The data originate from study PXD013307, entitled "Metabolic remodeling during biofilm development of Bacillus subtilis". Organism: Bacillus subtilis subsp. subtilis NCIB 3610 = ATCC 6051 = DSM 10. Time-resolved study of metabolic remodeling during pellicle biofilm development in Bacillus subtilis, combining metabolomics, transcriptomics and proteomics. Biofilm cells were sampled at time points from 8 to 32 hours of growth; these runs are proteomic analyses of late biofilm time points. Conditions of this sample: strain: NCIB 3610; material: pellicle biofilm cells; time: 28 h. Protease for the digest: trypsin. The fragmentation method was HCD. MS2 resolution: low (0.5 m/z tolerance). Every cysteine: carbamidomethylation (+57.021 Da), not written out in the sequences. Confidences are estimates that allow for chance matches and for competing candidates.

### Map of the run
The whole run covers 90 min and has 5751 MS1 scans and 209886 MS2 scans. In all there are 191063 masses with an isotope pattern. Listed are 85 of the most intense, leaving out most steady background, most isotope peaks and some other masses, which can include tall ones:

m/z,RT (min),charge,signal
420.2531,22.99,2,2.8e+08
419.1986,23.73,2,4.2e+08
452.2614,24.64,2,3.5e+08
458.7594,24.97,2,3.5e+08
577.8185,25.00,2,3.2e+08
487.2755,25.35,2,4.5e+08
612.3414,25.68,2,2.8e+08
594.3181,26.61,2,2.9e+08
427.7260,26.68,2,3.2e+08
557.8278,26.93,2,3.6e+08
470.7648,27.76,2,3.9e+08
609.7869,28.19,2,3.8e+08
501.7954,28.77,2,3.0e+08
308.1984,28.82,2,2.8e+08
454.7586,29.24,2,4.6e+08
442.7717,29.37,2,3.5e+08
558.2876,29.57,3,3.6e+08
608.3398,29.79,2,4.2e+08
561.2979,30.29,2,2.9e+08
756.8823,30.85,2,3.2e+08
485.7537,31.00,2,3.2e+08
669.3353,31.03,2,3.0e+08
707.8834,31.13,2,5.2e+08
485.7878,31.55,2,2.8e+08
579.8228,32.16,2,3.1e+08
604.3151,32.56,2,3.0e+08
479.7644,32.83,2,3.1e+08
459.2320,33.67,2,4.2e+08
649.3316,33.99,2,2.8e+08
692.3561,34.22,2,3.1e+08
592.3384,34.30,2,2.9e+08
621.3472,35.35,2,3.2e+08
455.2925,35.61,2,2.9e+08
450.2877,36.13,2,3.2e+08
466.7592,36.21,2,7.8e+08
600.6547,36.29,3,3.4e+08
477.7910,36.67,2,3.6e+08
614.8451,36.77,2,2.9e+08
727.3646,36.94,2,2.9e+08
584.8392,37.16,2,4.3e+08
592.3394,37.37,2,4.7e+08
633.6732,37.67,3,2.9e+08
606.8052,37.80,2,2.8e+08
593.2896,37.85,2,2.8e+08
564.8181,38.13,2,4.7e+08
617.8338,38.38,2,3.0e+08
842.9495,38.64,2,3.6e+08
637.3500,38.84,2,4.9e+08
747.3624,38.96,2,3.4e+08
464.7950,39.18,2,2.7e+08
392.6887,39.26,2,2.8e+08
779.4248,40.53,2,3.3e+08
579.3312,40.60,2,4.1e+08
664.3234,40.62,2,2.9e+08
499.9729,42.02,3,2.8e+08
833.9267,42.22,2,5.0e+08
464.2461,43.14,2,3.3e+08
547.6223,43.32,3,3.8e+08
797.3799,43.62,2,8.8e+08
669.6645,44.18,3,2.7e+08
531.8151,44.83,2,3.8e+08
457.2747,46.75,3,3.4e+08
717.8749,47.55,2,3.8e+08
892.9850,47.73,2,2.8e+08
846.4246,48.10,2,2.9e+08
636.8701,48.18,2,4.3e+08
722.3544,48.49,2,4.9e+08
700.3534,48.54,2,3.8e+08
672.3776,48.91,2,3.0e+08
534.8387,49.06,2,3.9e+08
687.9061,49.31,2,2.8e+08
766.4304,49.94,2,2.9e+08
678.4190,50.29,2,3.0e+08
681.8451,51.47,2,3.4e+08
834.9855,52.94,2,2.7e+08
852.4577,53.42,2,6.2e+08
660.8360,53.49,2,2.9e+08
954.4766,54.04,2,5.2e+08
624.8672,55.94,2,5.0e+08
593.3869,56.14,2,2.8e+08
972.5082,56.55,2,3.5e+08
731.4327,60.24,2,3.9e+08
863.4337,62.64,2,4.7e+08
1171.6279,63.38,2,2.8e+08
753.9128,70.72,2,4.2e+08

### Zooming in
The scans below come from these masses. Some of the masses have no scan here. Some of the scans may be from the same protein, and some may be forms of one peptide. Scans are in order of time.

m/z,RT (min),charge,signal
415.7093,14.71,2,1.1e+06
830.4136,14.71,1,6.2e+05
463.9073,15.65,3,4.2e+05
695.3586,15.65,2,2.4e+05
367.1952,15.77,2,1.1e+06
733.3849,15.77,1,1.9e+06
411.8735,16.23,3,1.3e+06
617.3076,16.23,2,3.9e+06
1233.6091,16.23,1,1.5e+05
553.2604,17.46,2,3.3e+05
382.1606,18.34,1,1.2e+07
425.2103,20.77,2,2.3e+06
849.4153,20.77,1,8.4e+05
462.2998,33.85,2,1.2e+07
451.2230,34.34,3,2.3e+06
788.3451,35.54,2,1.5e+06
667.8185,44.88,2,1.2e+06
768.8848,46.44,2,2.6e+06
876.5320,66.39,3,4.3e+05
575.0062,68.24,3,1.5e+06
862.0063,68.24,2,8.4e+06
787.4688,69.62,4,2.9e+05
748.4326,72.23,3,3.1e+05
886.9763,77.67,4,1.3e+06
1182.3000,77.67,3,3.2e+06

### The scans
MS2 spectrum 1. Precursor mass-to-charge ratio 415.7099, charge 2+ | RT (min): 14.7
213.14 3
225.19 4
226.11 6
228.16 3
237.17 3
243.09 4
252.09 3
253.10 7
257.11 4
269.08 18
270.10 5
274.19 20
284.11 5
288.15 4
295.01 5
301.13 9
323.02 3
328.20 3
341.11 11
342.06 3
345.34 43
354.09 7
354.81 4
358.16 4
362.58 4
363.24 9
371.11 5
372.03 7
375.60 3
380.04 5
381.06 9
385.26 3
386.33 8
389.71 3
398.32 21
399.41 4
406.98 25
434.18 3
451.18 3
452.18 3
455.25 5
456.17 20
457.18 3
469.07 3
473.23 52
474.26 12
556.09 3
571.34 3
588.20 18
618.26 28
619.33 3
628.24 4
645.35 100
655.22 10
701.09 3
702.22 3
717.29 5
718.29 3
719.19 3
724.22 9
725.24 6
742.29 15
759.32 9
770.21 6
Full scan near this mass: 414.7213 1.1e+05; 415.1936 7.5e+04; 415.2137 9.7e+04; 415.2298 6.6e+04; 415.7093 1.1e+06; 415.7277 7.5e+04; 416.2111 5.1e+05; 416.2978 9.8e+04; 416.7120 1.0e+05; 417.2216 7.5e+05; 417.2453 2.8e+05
Fragment matches: b3-NH3 226.11 | b3 243.09 | y2-NH3 257.11 | y2 274.19 | y3-NH3 328.20 | b4-NH3 341.11 | y3 345.34 | b4 358.16 | precursor-H2O(2+) 406.98 | y4-NH3 456.17 | y4-NH3 iso1 457.18 | y4 473.23 | y4 iso1 474.26 | y5 588.20 | y6 645.35 | y7-NH3 742.29 | y7 759.32
Possible sequences:
* ANGDQAVR (secure, 99%)
From: Histidinol dehydrogenase (hisD, O34651)

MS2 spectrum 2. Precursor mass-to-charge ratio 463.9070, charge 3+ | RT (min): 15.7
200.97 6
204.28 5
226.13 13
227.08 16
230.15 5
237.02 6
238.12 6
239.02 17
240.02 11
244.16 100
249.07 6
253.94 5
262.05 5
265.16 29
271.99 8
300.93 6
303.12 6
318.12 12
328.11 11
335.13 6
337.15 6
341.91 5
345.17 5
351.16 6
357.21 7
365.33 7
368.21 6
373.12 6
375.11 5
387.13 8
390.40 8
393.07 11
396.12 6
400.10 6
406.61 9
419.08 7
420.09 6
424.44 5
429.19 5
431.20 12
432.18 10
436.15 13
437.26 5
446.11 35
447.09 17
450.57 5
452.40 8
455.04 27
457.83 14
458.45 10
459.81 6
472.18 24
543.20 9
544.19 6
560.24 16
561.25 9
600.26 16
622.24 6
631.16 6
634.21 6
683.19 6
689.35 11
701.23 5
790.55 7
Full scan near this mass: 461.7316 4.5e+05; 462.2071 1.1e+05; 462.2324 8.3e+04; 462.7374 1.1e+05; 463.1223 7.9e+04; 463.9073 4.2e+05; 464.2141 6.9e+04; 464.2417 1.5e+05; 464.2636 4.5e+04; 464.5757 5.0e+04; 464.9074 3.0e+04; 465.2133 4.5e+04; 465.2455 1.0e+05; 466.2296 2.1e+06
Fragment matches: b2-H2O 226.13 | b2-NH3 227.08 | b2 244.16 | y2 303.12 | b7(2+) 351.16 | b3 357.21 | b8-H2O(2+) 406.61 | y3 431.20 | precursor-H2O(3+) 457.83 | y8(2+) 459.81 | b4 472.18 | b5 543.20 | y4 560.24 | b6 600.26 | b11(2+) 622.24 | y5 689.35 | b7 701.23
Possible sequences:
* RSIDAGTEEQRK (secure, 99%)
From: Histidinol dehydrogenase (hisD, O34651)

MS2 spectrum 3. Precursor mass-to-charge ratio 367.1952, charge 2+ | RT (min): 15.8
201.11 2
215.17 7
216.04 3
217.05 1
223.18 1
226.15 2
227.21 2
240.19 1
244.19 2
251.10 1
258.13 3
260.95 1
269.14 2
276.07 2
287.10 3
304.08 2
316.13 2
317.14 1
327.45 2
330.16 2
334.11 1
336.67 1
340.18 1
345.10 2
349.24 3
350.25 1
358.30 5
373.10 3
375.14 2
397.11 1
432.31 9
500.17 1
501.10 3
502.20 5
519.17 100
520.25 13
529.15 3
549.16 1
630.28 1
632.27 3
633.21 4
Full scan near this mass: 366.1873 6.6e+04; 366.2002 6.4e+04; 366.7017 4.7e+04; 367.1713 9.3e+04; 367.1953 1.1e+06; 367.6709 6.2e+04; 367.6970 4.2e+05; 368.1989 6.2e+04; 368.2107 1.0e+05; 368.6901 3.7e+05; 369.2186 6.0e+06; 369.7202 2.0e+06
Fragment matches: b2 215.17 | y2-NH3 287.10 | y2 304.08 | y3 375.14 | y4 432.31 | y5-H2O 501.10 | y5-NH3 502.20 | y5 519.17 | y5 iso1 520.25 | y6 632.27
Possible sequences:
* TISGAER (secure, 99%)
From: Histidinol dehydrogenase (hisD, O34651)

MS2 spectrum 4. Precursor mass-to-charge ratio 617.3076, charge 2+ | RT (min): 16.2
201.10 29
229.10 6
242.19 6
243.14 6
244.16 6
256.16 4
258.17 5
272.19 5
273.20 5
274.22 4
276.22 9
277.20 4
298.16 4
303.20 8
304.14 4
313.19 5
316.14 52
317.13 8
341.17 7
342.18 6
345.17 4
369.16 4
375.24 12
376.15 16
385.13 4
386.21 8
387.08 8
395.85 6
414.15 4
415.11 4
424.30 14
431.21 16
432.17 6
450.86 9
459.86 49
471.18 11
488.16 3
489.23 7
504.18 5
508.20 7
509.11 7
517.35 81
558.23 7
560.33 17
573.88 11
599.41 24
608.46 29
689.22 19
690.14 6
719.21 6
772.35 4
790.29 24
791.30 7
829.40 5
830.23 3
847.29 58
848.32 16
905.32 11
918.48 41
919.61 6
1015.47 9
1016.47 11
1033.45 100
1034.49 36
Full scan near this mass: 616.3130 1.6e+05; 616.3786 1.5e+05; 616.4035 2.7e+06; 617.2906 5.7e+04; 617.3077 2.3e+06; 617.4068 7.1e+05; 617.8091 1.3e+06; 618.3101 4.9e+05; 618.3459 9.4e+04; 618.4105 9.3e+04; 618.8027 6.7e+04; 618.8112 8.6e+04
Compared with scan 2, the neutral mass is about 156.10 Da lighter. Shared peaks include scan 2's y2, y3, y4, y5 and y8(2+). Moved by the same mass: that scan's b3 to 201.10 (b2 here), b4 to 316.14 (b3 here), b5 to 387.08 (b4 here).
Fragment matches: b2 201.10 | b3-H2O 298.16 | y2 303.20 | b3 316.14 | y5(2+) 345.17 | b4-H2O 369.16 | b4 387.08 | y6(2+) 395.85 | y3-NH3 414.15 | y7(2+) 424.30 | y3 431.21 | y3 iso1 432.17 | y8-H2O(2+) 450.86 | y8(2+) 459.86 | y9(2+) 517.35 | y4 560.33 | y10(2+) 573.88 | precursor-H2O(2+) 608.46 | y5 689.22 | y5 iso1 690.14 | y6-H2O 772.35 | y6 790.29 | y6 iso1 791.30 | y7-H2O 829.40 | y7-H2O iso1 830.23 | y7 847.29 | y7 iso1 848.32 | y8 918.48 | y8 iso1 919.61 | y9-H2O 1015.47 | y9-NH3 1016.47 | y9 1033.45 | y9 iso1 1034.49
Possible sequences:
* SIDAGTEEQRK (secure, 99%)
From: Histidinol dehydrogenase (hisD, O34651)

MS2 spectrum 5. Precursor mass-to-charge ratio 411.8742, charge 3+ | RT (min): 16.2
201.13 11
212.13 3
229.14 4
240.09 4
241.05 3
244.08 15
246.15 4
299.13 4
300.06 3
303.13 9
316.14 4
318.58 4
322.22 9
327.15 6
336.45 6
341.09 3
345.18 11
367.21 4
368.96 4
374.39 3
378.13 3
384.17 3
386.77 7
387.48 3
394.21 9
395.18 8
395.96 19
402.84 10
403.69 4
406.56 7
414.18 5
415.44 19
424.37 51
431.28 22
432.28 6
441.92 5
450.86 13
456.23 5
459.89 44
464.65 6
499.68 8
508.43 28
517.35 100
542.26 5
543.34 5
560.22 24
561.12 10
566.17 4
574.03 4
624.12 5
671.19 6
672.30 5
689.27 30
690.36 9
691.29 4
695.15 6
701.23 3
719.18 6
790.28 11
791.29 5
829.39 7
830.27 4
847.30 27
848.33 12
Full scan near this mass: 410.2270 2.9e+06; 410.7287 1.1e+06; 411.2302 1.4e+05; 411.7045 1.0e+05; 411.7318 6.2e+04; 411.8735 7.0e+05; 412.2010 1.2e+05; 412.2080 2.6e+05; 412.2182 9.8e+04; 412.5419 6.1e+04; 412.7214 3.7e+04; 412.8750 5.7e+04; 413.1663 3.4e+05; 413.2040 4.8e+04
Same neutral mass as scan 4, in a different charge state and at about the same time. The peaks in common include scan 4's y4, y5, y6, y6(2+), y7, y7(2+), y8(2+) and y9(2+).
Fragment matches: b2 201.13 | y2 303.13 | b3 316.14 | y5(2+) or y9(3+) 345.18 | y6(2+) 395.96 | y3-NH3 414.18 | y7(2+) 424.37 | y3 431.28 | y3 iso1 432.28 | y8-H2O(2+) 450.86 | y8(2+) 459.89 | y9(2+) 517.35 | y4-H2O 542.26 | y4 560.22 | y4 iso1 561.12 | y5 689.27 | y5 iso1 690.36 | y6 790.28 | y6 iso1 791.29 | y7 847.30 | y7 iso1 848.33
Possible sequences:
* SIDAGTEEQRK (secure, 99%)
From: Histidinol dehydrogenase (hisD, O34651)

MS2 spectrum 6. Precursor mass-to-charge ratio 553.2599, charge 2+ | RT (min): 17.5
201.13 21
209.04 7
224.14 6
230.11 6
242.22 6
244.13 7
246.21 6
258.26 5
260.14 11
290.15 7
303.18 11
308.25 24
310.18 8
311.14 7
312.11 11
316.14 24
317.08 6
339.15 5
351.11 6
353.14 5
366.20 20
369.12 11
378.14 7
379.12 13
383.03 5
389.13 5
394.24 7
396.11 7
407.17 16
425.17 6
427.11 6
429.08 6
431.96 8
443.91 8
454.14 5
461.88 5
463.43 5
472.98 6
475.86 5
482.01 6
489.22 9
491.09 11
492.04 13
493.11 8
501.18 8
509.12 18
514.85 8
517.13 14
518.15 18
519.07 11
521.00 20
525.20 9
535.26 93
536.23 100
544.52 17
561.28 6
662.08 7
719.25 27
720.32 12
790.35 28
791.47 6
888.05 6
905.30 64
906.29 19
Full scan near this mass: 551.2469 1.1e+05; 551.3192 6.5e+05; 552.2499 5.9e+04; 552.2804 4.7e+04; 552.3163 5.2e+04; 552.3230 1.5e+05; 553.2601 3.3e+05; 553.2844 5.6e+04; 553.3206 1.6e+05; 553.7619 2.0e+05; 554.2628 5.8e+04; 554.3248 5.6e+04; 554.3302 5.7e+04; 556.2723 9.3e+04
Relative to scan 4, the neutral mass is about 128.10 Da lighter. Recurring here: that scan's b2 and b3. Moved by the same mass: that scan's y3 to 303.18 (y2 here), y5 to 561.28 (y4 here), y7 to 719.25 (y6 here), y8 to 790.35 (y7 here), y9 to 905.30 (y8 here).
Fragment matches: b2 201.13 | y2 303.18 | b3 316.14 | b4-H2O 369.12 | precursor-H2O(2+) 544.52 | y4 561.28 | y6 719.25 | y6 iso1 720.32 | y7 790.35 | y7 iso1 791.47 | y8 905.30 | y8 iso1 906.29
Possible sequences:
* SIDAGTEEQR (secure, 99%)
From: Histidinol dehydrogenase (hisD, O34651)

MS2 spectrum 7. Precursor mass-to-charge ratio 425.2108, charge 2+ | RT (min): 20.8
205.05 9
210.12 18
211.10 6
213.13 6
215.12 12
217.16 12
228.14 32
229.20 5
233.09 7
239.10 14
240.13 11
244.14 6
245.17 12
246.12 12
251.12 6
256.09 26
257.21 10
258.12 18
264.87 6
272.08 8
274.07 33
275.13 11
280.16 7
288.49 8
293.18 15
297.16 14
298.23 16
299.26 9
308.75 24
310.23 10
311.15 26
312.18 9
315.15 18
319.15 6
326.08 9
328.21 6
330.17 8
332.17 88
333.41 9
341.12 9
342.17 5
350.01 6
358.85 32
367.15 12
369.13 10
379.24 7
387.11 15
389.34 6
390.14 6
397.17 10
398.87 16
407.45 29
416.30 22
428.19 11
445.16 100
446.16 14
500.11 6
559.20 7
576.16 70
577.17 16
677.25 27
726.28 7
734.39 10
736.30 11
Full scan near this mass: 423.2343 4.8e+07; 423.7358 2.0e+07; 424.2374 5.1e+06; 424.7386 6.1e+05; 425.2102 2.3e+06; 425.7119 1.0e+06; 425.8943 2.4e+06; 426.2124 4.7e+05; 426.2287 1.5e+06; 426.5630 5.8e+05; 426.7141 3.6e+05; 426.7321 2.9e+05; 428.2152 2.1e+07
Fragment matches: a3 246.12 | b3-H2O 256.09 | b3 274.07 | y3 332.17 | b4-H2O 387.11 | precursor-H2O(2+) 416.30 | y4-NH3 428.19 | y4 445.16 | y4 iso1 446.16 | b5-H2O 500.11 | y5-NH3 559.20 | y5 576.16 | y5 iso1 577.17 | y6 677.25 | y7 734.39
Possible sequences:
* DGTMLGQK (secure, 99%)
From: Histidinol dehydrogenase (hisD, O34651)

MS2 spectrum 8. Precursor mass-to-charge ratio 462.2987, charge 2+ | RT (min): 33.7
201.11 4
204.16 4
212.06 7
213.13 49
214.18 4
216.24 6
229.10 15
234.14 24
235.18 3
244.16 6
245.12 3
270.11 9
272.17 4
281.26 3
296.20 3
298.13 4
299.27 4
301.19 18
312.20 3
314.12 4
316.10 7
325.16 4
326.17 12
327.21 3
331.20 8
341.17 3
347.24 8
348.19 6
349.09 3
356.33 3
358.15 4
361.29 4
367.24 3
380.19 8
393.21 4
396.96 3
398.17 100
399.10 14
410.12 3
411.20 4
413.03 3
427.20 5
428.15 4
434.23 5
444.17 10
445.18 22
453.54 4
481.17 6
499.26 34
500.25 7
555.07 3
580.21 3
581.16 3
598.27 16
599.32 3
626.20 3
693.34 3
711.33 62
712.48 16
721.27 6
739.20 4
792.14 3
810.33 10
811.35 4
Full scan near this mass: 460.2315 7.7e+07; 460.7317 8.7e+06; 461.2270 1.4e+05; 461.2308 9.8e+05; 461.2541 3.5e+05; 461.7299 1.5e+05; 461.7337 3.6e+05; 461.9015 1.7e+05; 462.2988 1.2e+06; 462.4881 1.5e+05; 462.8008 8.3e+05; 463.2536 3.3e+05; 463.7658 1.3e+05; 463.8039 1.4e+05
Fragment matches: y2 204.16 | b2 213.13 | a3 298.13 | y3 301.19 | b3 326.17 | y4 398.17 | y4 iso1 399.10 | y5-H2O 481.17 | y5 499.26 | y5 iso1 500.25 | y6 598.27 | y6 iso1 599.32 | y7-H2O 693.34 | y7 711.33 | y7 iso1 712.48 | y8 810.33 | y8 iso1 811.35
Possible sequences:
* IVLVTPPGK (secure, 99%)
From: Histidinol dehydrogenase (hisD, O34651)

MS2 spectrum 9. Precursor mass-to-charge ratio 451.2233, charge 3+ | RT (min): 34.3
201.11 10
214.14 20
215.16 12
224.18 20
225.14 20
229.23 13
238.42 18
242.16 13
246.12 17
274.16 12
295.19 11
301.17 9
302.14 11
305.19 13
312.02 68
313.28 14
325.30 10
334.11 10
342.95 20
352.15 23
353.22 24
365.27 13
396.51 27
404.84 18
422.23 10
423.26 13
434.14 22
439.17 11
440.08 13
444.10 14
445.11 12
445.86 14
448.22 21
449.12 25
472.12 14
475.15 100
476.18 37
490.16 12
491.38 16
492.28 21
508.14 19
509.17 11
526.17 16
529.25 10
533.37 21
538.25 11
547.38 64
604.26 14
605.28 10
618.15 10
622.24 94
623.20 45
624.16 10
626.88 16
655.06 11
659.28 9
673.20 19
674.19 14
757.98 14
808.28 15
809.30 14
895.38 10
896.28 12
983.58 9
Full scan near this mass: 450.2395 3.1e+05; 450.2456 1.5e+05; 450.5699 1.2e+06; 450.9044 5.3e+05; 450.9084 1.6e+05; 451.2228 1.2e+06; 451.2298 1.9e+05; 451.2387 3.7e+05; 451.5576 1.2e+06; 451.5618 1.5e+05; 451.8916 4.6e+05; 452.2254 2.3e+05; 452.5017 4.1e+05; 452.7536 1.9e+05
Fragment matches: a2 214.14 | b2 242.16 | y2 312.02 | b3-H2O 352.15 | y5(2+) 404.84 | y6(2+) 448.22 | y3 475.15 | y3 iso1 476.18 | y4 622.24 | y4 iso1 623.20 | y5 808.28 | y6 895.38
Possible sequences:
* QLQSSWFYHR (secure, 99%)
From: Histidinol dehydrogenase (hisD, O34651)

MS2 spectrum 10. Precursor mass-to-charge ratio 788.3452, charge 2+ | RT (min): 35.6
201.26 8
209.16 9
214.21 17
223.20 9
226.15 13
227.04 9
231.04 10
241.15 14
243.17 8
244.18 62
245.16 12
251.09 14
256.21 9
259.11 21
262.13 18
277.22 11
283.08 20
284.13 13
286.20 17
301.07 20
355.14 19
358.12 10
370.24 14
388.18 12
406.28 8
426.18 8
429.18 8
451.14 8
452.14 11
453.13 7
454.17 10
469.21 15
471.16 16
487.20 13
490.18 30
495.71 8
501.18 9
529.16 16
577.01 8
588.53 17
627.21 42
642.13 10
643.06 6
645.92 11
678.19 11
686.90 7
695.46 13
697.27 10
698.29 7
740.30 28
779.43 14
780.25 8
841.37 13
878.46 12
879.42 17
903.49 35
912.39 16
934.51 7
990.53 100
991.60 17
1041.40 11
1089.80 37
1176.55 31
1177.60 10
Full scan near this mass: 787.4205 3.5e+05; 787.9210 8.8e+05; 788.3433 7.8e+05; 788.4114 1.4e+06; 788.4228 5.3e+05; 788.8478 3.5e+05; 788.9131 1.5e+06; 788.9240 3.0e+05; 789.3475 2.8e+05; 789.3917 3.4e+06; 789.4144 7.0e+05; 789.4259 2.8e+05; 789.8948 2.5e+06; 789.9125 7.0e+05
Fragment matches: a2 231.04 | b2-H2O 241.15 | y2-H2O 244.18 | b2 259.11 | y2 262.13 | b3-H2O 388.18 | b3 406.28 | y4 490.18 | y6 678.19 | precursor-H2O(2+) 779.43 | y7 841.37 | y8 912.39 | y9 1041.40
Possible sequences:
* EEFEEAYTSLDSR (secure, 99%)
From: Histidinol dehydrogenase (hisD, O34651)

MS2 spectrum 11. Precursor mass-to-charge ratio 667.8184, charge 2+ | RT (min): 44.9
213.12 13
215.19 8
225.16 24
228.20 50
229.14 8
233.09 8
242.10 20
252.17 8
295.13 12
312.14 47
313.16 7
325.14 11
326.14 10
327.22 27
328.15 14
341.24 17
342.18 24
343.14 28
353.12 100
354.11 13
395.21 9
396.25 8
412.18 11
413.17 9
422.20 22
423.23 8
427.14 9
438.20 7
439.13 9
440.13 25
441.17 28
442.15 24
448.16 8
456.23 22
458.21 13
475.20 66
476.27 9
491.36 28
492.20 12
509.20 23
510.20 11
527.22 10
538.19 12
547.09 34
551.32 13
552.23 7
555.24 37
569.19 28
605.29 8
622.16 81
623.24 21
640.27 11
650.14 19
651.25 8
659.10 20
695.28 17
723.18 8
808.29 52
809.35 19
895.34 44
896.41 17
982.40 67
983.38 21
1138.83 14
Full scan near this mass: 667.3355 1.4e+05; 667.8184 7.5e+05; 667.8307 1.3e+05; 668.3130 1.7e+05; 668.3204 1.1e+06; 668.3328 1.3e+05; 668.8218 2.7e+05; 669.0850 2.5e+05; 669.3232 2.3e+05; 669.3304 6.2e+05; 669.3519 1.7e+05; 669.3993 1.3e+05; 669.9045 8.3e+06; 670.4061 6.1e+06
Against scan 9, this peptide measures about 17.03 Da lighter. Shared peaks include scan 9's y2, y3, y4, y5, y6 and y6(2+). Moved by the same mass: that scan's b2 to 225.16.
Fragment matches: b2 225.16 | y2-NH3 295.13 | y2 312.14 | a3 325.14 | b3 353.12 | b3 iso1 354.11 | a4 412.18 | b4-H2O 422.20 | b4 440.13 | y6(2+) 448.16 | y3 475.20 | y3 iso1 476.27 | b5-H2O 509.20 | b5 527.22 | y4 622.16 | y4 iso1 623.24 | b6-H2O 695.28 | y5 808.29 | y5 iso1 809.35 | y6 895.34 | y6 iso1 896.41 | y7 982.40 | y7 iso1 983.38
Possible sequences:
* [-17.0265]-QLQSSWFYHR (secure, 99%)
From: Histidinol dehydrogenase (hisD, O34651)

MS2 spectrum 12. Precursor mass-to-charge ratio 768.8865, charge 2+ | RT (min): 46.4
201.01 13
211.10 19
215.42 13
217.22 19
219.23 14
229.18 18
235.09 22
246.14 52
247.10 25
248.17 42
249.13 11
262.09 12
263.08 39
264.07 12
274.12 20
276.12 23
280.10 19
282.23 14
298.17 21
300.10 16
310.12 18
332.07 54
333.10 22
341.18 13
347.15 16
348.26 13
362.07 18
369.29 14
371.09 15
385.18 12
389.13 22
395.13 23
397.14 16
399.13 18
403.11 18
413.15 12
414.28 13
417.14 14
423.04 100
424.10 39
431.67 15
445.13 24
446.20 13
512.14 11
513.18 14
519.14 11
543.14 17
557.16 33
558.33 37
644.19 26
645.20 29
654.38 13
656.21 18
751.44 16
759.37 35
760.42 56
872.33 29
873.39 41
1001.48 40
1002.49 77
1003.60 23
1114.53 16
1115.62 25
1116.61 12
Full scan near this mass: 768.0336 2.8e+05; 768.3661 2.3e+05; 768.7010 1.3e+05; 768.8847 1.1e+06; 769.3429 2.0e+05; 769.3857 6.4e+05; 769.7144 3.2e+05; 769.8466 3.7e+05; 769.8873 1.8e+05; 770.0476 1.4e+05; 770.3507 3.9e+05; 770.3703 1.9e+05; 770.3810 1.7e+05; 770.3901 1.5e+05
Fragment matches: a2 235.09 | y2 248.17 | b2 263.08 | y3 347.15 | a3 395.13 | b3 423.04 | b3 iso1 424.10 | y5 557.16 | y6 644.19 | y7 759.37 | y8 872.33 | y9 1001.48 | y10 1114.53
Possible sequences:
* FDCIEIDSPLVTK (secure, 99%)
From: Histidinol dehydrogenase (hisD, O34651)

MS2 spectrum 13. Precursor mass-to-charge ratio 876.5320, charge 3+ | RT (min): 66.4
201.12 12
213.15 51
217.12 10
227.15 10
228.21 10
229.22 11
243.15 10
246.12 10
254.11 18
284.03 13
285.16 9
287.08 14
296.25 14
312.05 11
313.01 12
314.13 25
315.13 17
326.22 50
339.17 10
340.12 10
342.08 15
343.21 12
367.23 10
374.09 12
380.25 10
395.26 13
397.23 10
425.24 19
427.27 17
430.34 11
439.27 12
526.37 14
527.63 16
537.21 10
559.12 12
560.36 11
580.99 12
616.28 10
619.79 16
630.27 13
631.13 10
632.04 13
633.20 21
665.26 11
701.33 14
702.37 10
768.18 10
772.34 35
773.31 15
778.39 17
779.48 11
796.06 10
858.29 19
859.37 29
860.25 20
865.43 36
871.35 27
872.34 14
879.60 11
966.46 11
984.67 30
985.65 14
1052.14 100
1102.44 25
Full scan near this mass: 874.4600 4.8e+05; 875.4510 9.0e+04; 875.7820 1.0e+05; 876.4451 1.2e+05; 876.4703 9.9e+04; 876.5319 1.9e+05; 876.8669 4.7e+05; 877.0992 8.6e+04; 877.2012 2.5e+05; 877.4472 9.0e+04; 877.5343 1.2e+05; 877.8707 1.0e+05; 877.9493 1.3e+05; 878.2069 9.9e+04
Fragment matches: b2 213.15 | y2-NH3 243.15 | b3 326.22 | b4 425.24 | y4 430.34 | b5 526.37 | y5 559.12 | y6 630.27 | y7 701.33 | y8 772.34 | y8 iso1 773.31 | y9 871.35 | y9 iso1 872.34 | y10 984.67 | y10 iso1 985.65 | y23(2+) 1102.44
Possible sequences:
* IVLVTPPGKDGLLSPGVLVAAAELGIK (secure, 99%)
From: Histidinol dehydrogenase (hisD, O34651)

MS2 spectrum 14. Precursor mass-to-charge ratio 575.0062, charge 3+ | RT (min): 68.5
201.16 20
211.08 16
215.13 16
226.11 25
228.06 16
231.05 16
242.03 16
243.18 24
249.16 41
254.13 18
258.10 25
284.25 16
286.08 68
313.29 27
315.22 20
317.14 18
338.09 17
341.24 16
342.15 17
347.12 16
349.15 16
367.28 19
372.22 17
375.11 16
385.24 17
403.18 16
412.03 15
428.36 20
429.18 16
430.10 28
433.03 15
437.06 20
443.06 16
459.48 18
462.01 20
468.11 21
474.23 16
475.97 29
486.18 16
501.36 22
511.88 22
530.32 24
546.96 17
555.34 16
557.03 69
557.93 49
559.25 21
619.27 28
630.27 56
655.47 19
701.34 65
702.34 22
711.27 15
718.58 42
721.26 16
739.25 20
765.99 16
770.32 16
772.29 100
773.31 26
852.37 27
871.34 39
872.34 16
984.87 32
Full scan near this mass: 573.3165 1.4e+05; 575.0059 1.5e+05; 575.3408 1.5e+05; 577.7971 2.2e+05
Compared with scan 13, the neutral mass is about 904.58 Da lighter. The peaks in common include that scan's y4, y5, y6, y7, y8 and y9.
Fragment matches: b3 286.08 | y3 317.14 | y4 430.10 | b5-H2O 468.11 | b5 486.18 | b11(2+) 511.88 | y5 559.25 | y13(2+) 619.27 | y6 630.27 | y7 701.34 | y7 iso1 702.34 | b8-H2O 721.26 | b8 739.25 | y8 772.29 | y8 iso1 773.31 | b9 852.37 | y9 871.34 | y9 iso1 872.34
Possible sequences:
* DGLLSPGVLVAAAELGIK (secure, 99%)
From: Histidinol dehydrogenase (hisD, O34651)

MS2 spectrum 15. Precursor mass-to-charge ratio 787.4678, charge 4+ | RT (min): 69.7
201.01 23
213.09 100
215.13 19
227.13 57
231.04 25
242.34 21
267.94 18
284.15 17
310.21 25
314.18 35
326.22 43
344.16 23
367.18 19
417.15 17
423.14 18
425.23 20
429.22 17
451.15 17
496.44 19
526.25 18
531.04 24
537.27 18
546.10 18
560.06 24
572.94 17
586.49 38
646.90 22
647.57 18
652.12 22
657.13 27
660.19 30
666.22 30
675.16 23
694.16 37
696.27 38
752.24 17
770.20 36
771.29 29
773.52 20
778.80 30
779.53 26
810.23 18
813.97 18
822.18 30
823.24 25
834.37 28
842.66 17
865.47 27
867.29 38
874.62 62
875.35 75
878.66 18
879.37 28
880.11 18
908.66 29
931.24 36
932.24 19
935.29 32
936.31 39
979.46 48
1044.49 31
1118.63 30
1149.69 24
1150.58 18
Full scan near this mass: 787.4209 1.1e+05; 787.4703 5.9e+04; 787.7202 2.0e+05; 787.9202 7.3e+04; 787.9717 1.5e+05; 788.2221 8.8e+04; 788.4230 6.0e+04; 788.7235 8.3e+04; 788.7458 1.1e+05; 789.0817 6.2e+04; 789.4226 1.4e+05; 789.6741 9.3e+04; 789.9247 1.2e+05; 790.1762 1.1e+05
Compared with scan 13, the neutral mass is about 519.27 Da heavier. Recurring here: that scan's b2, b3, b4 and b5. Shifted by that mass: that scan's y6 to 1149.69 (y10 here).
Fragment matches: b2 213.09 | y2 310.21 | b3 326.22 | y3 423.14 | b4 425.23 | b5 526.25 | y17(3+) 586.49 | y5 666.22 | b14(2+) or y13(2+) 696.27 | y6 779.53 | y26(3+) 874.62 | b18(2+) or y17(2+) 879.37 | y19(2+) 979.46 | y10 1149.69 | y10 iso1 1150.58
Possible sequences:
* IVLVTPPGKDGLLSPGVLVAAAELGIKDIYK (secure, 99%)
From: Histidinol dehydrogenase (hisD, O34651)

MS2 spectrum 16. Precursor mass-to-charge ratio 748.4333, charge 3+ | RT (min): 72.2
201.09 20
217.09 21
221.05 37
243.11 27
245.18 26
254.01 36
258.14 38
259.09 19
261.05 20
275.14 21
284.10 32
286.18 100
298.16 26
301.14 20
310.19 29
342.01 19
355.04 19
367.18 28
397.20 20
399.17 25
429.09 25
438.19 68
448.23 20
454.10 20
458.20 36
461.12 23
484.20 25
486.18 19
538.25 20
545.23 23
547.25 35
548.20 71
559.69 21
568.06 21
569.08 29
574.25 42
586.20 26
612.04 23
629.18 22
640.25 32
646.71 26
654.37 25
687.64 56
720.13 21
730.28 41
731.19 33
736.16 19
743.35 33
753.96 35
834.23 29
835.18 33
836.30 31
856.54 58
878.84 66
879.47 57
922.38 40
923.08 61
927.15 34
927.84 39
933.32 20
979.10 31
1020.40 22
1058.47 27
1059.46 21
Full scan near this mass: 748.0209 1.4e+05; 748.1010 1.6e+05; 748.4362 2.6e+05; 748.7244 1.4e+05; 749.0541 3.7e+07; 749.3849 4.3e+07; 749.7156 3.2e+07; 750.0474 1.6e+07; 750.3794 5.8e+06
Fragment matches: a3 258.14 | b3 286.18 | y2 310.19 | b4 399.17 | b5 486.18 | y4 538.25 | b12(2+) 547.25 | b7 640.25 | y17(2+) 878.84 | y18(2+) 922.38 | y19(2+) 979.10
Possible sequences:
* DGLLSPGVLVAAAELGIKDIYK picked at isotope +1 (probable, 85%)
From: Histidinol dehydrogenase (hisD, O34651)

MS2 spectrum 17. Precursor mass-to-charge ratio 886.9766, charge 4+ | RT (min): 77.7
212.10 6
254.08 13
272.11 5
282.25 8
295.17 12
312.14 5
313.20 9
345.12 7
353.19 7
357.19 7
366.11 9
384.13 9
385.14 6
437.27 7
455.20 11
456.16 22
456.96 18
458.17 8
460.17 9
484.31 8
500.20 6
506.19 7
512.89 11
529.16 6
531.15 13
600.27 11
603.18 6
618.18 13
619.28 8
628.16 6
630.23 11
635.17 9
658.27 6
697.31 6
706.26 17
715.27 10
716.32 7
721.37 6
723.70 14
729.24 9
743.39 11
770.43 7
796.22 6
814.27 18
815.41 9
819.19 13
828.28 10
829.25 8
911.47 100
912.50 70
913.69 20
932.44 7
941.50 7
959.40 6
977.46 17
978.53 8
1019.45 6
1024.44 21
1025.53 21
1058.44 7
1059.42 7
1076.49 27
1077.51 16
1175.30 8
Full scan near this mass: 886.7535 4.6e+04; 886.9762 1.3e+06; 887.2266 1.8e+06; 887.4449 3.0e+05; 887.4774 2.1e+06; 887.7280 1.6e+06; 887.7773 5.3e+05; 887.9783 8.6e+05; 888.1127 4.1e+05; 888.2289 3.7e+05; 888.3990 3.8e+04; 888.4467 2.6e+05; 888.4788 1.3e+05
Fragment matches: b3-H2O 254.08 | b3 272.11 | a4 357.19 | y9(2+) 456.16 | y4 460.17 | b5 500.20 | y10(2+) 512.89 | y5 531.15 | y6 630.23 | b7 658.27 | b8-H2O 697.31 | b8 715.27 | y7 743.39 | b9 or y8 814.27 | y9 911.47 | y9 iso1 912.50 | b10-H2O 959.40 | b10 977.46 | b10 iso1 978.53 | y10 1024.44 | b11-H2O 1058.44 | b11 1076.49 | b11 iso1 1077.51
Possible sequences:
* VTALDSAGVYVPGGTAAYPSSVLMNVIPALVAGVER (probable, 90%)
From: Histidinol dehydrogenase (hisD, O34651)

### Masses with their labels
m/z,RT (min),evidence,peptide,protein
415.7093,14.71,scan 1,ANGDQAVR,hisD
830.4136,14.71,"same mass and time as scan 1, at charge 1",ANGDQAVR,hisD
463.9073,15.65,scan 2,RSIDAGTEEQRK,hisD
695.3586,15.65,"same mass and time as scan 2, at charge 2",RSIDAGTEEQRK,hisD
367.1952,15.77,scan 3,TISGAER,hisD
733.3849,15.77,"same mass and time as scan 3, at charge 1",TISGAER,hisD
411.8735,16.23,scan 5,SIDAGTEEQRK,hisD
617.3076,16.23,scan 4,SIDAGTEEQRK,hisD
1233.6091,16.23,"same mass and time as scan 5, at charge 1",SIDAGTEEQRK,hisD
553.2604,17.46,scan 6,SIDAGTEEQR,hisD
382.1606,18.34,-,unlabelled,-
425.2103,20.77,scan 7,DGTMLGQK,hisD
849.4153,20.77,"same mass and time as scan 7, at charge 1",DGTMLGQK,hisD
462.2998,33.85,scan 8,IVLVTPPGK,hisD
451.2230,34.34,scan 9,QLQSSWFYHR,hisD
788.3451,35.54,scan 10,EEFEEAYTSLDSR,hisD
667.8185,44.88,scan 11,[-17.0265]-QLQSSWFYHR,hisD
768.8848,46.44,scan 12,FDCIEIDSPLVTK,hisD
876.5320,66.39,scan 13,IVLVTPPGKDGLLSPGVLVAAAELGIK,hisD
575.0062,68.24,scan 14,DGLLSPGVLVAAAELGIK,hisD
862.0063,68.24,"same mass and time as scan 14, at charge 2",DGLLSPGVLVAAAELGIK,hisD
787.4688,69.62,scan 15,IVLVTPPGKDGLLSPGVLVAAAELGIKDIYK,hisD
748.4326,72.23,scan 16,DGLLSPGVLVAAAELGIKDIYK picked at isotope +1,hisD
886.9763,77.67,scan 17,VTALDSAGVYVPGGTAAYPSSVLMNVIPALVAGVER,hisD
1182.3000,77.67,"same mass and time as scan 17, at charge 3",VTALDSAGVYVPGGTAAYPSSVLMNVIPALVAGVER,hisD

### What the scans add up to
- Scans 1, 2, 3, 4, 5, 6, 7, 8, 9, 10, 11, 12, 13, 14, 15, 16 and 17: 15 peptides of Histidinol dehydrogenase (hisD, O34651). These scans cover residues 5-11, 16-27, 38-45, 51-76, 95-104 and 106-180 of its 427 residues.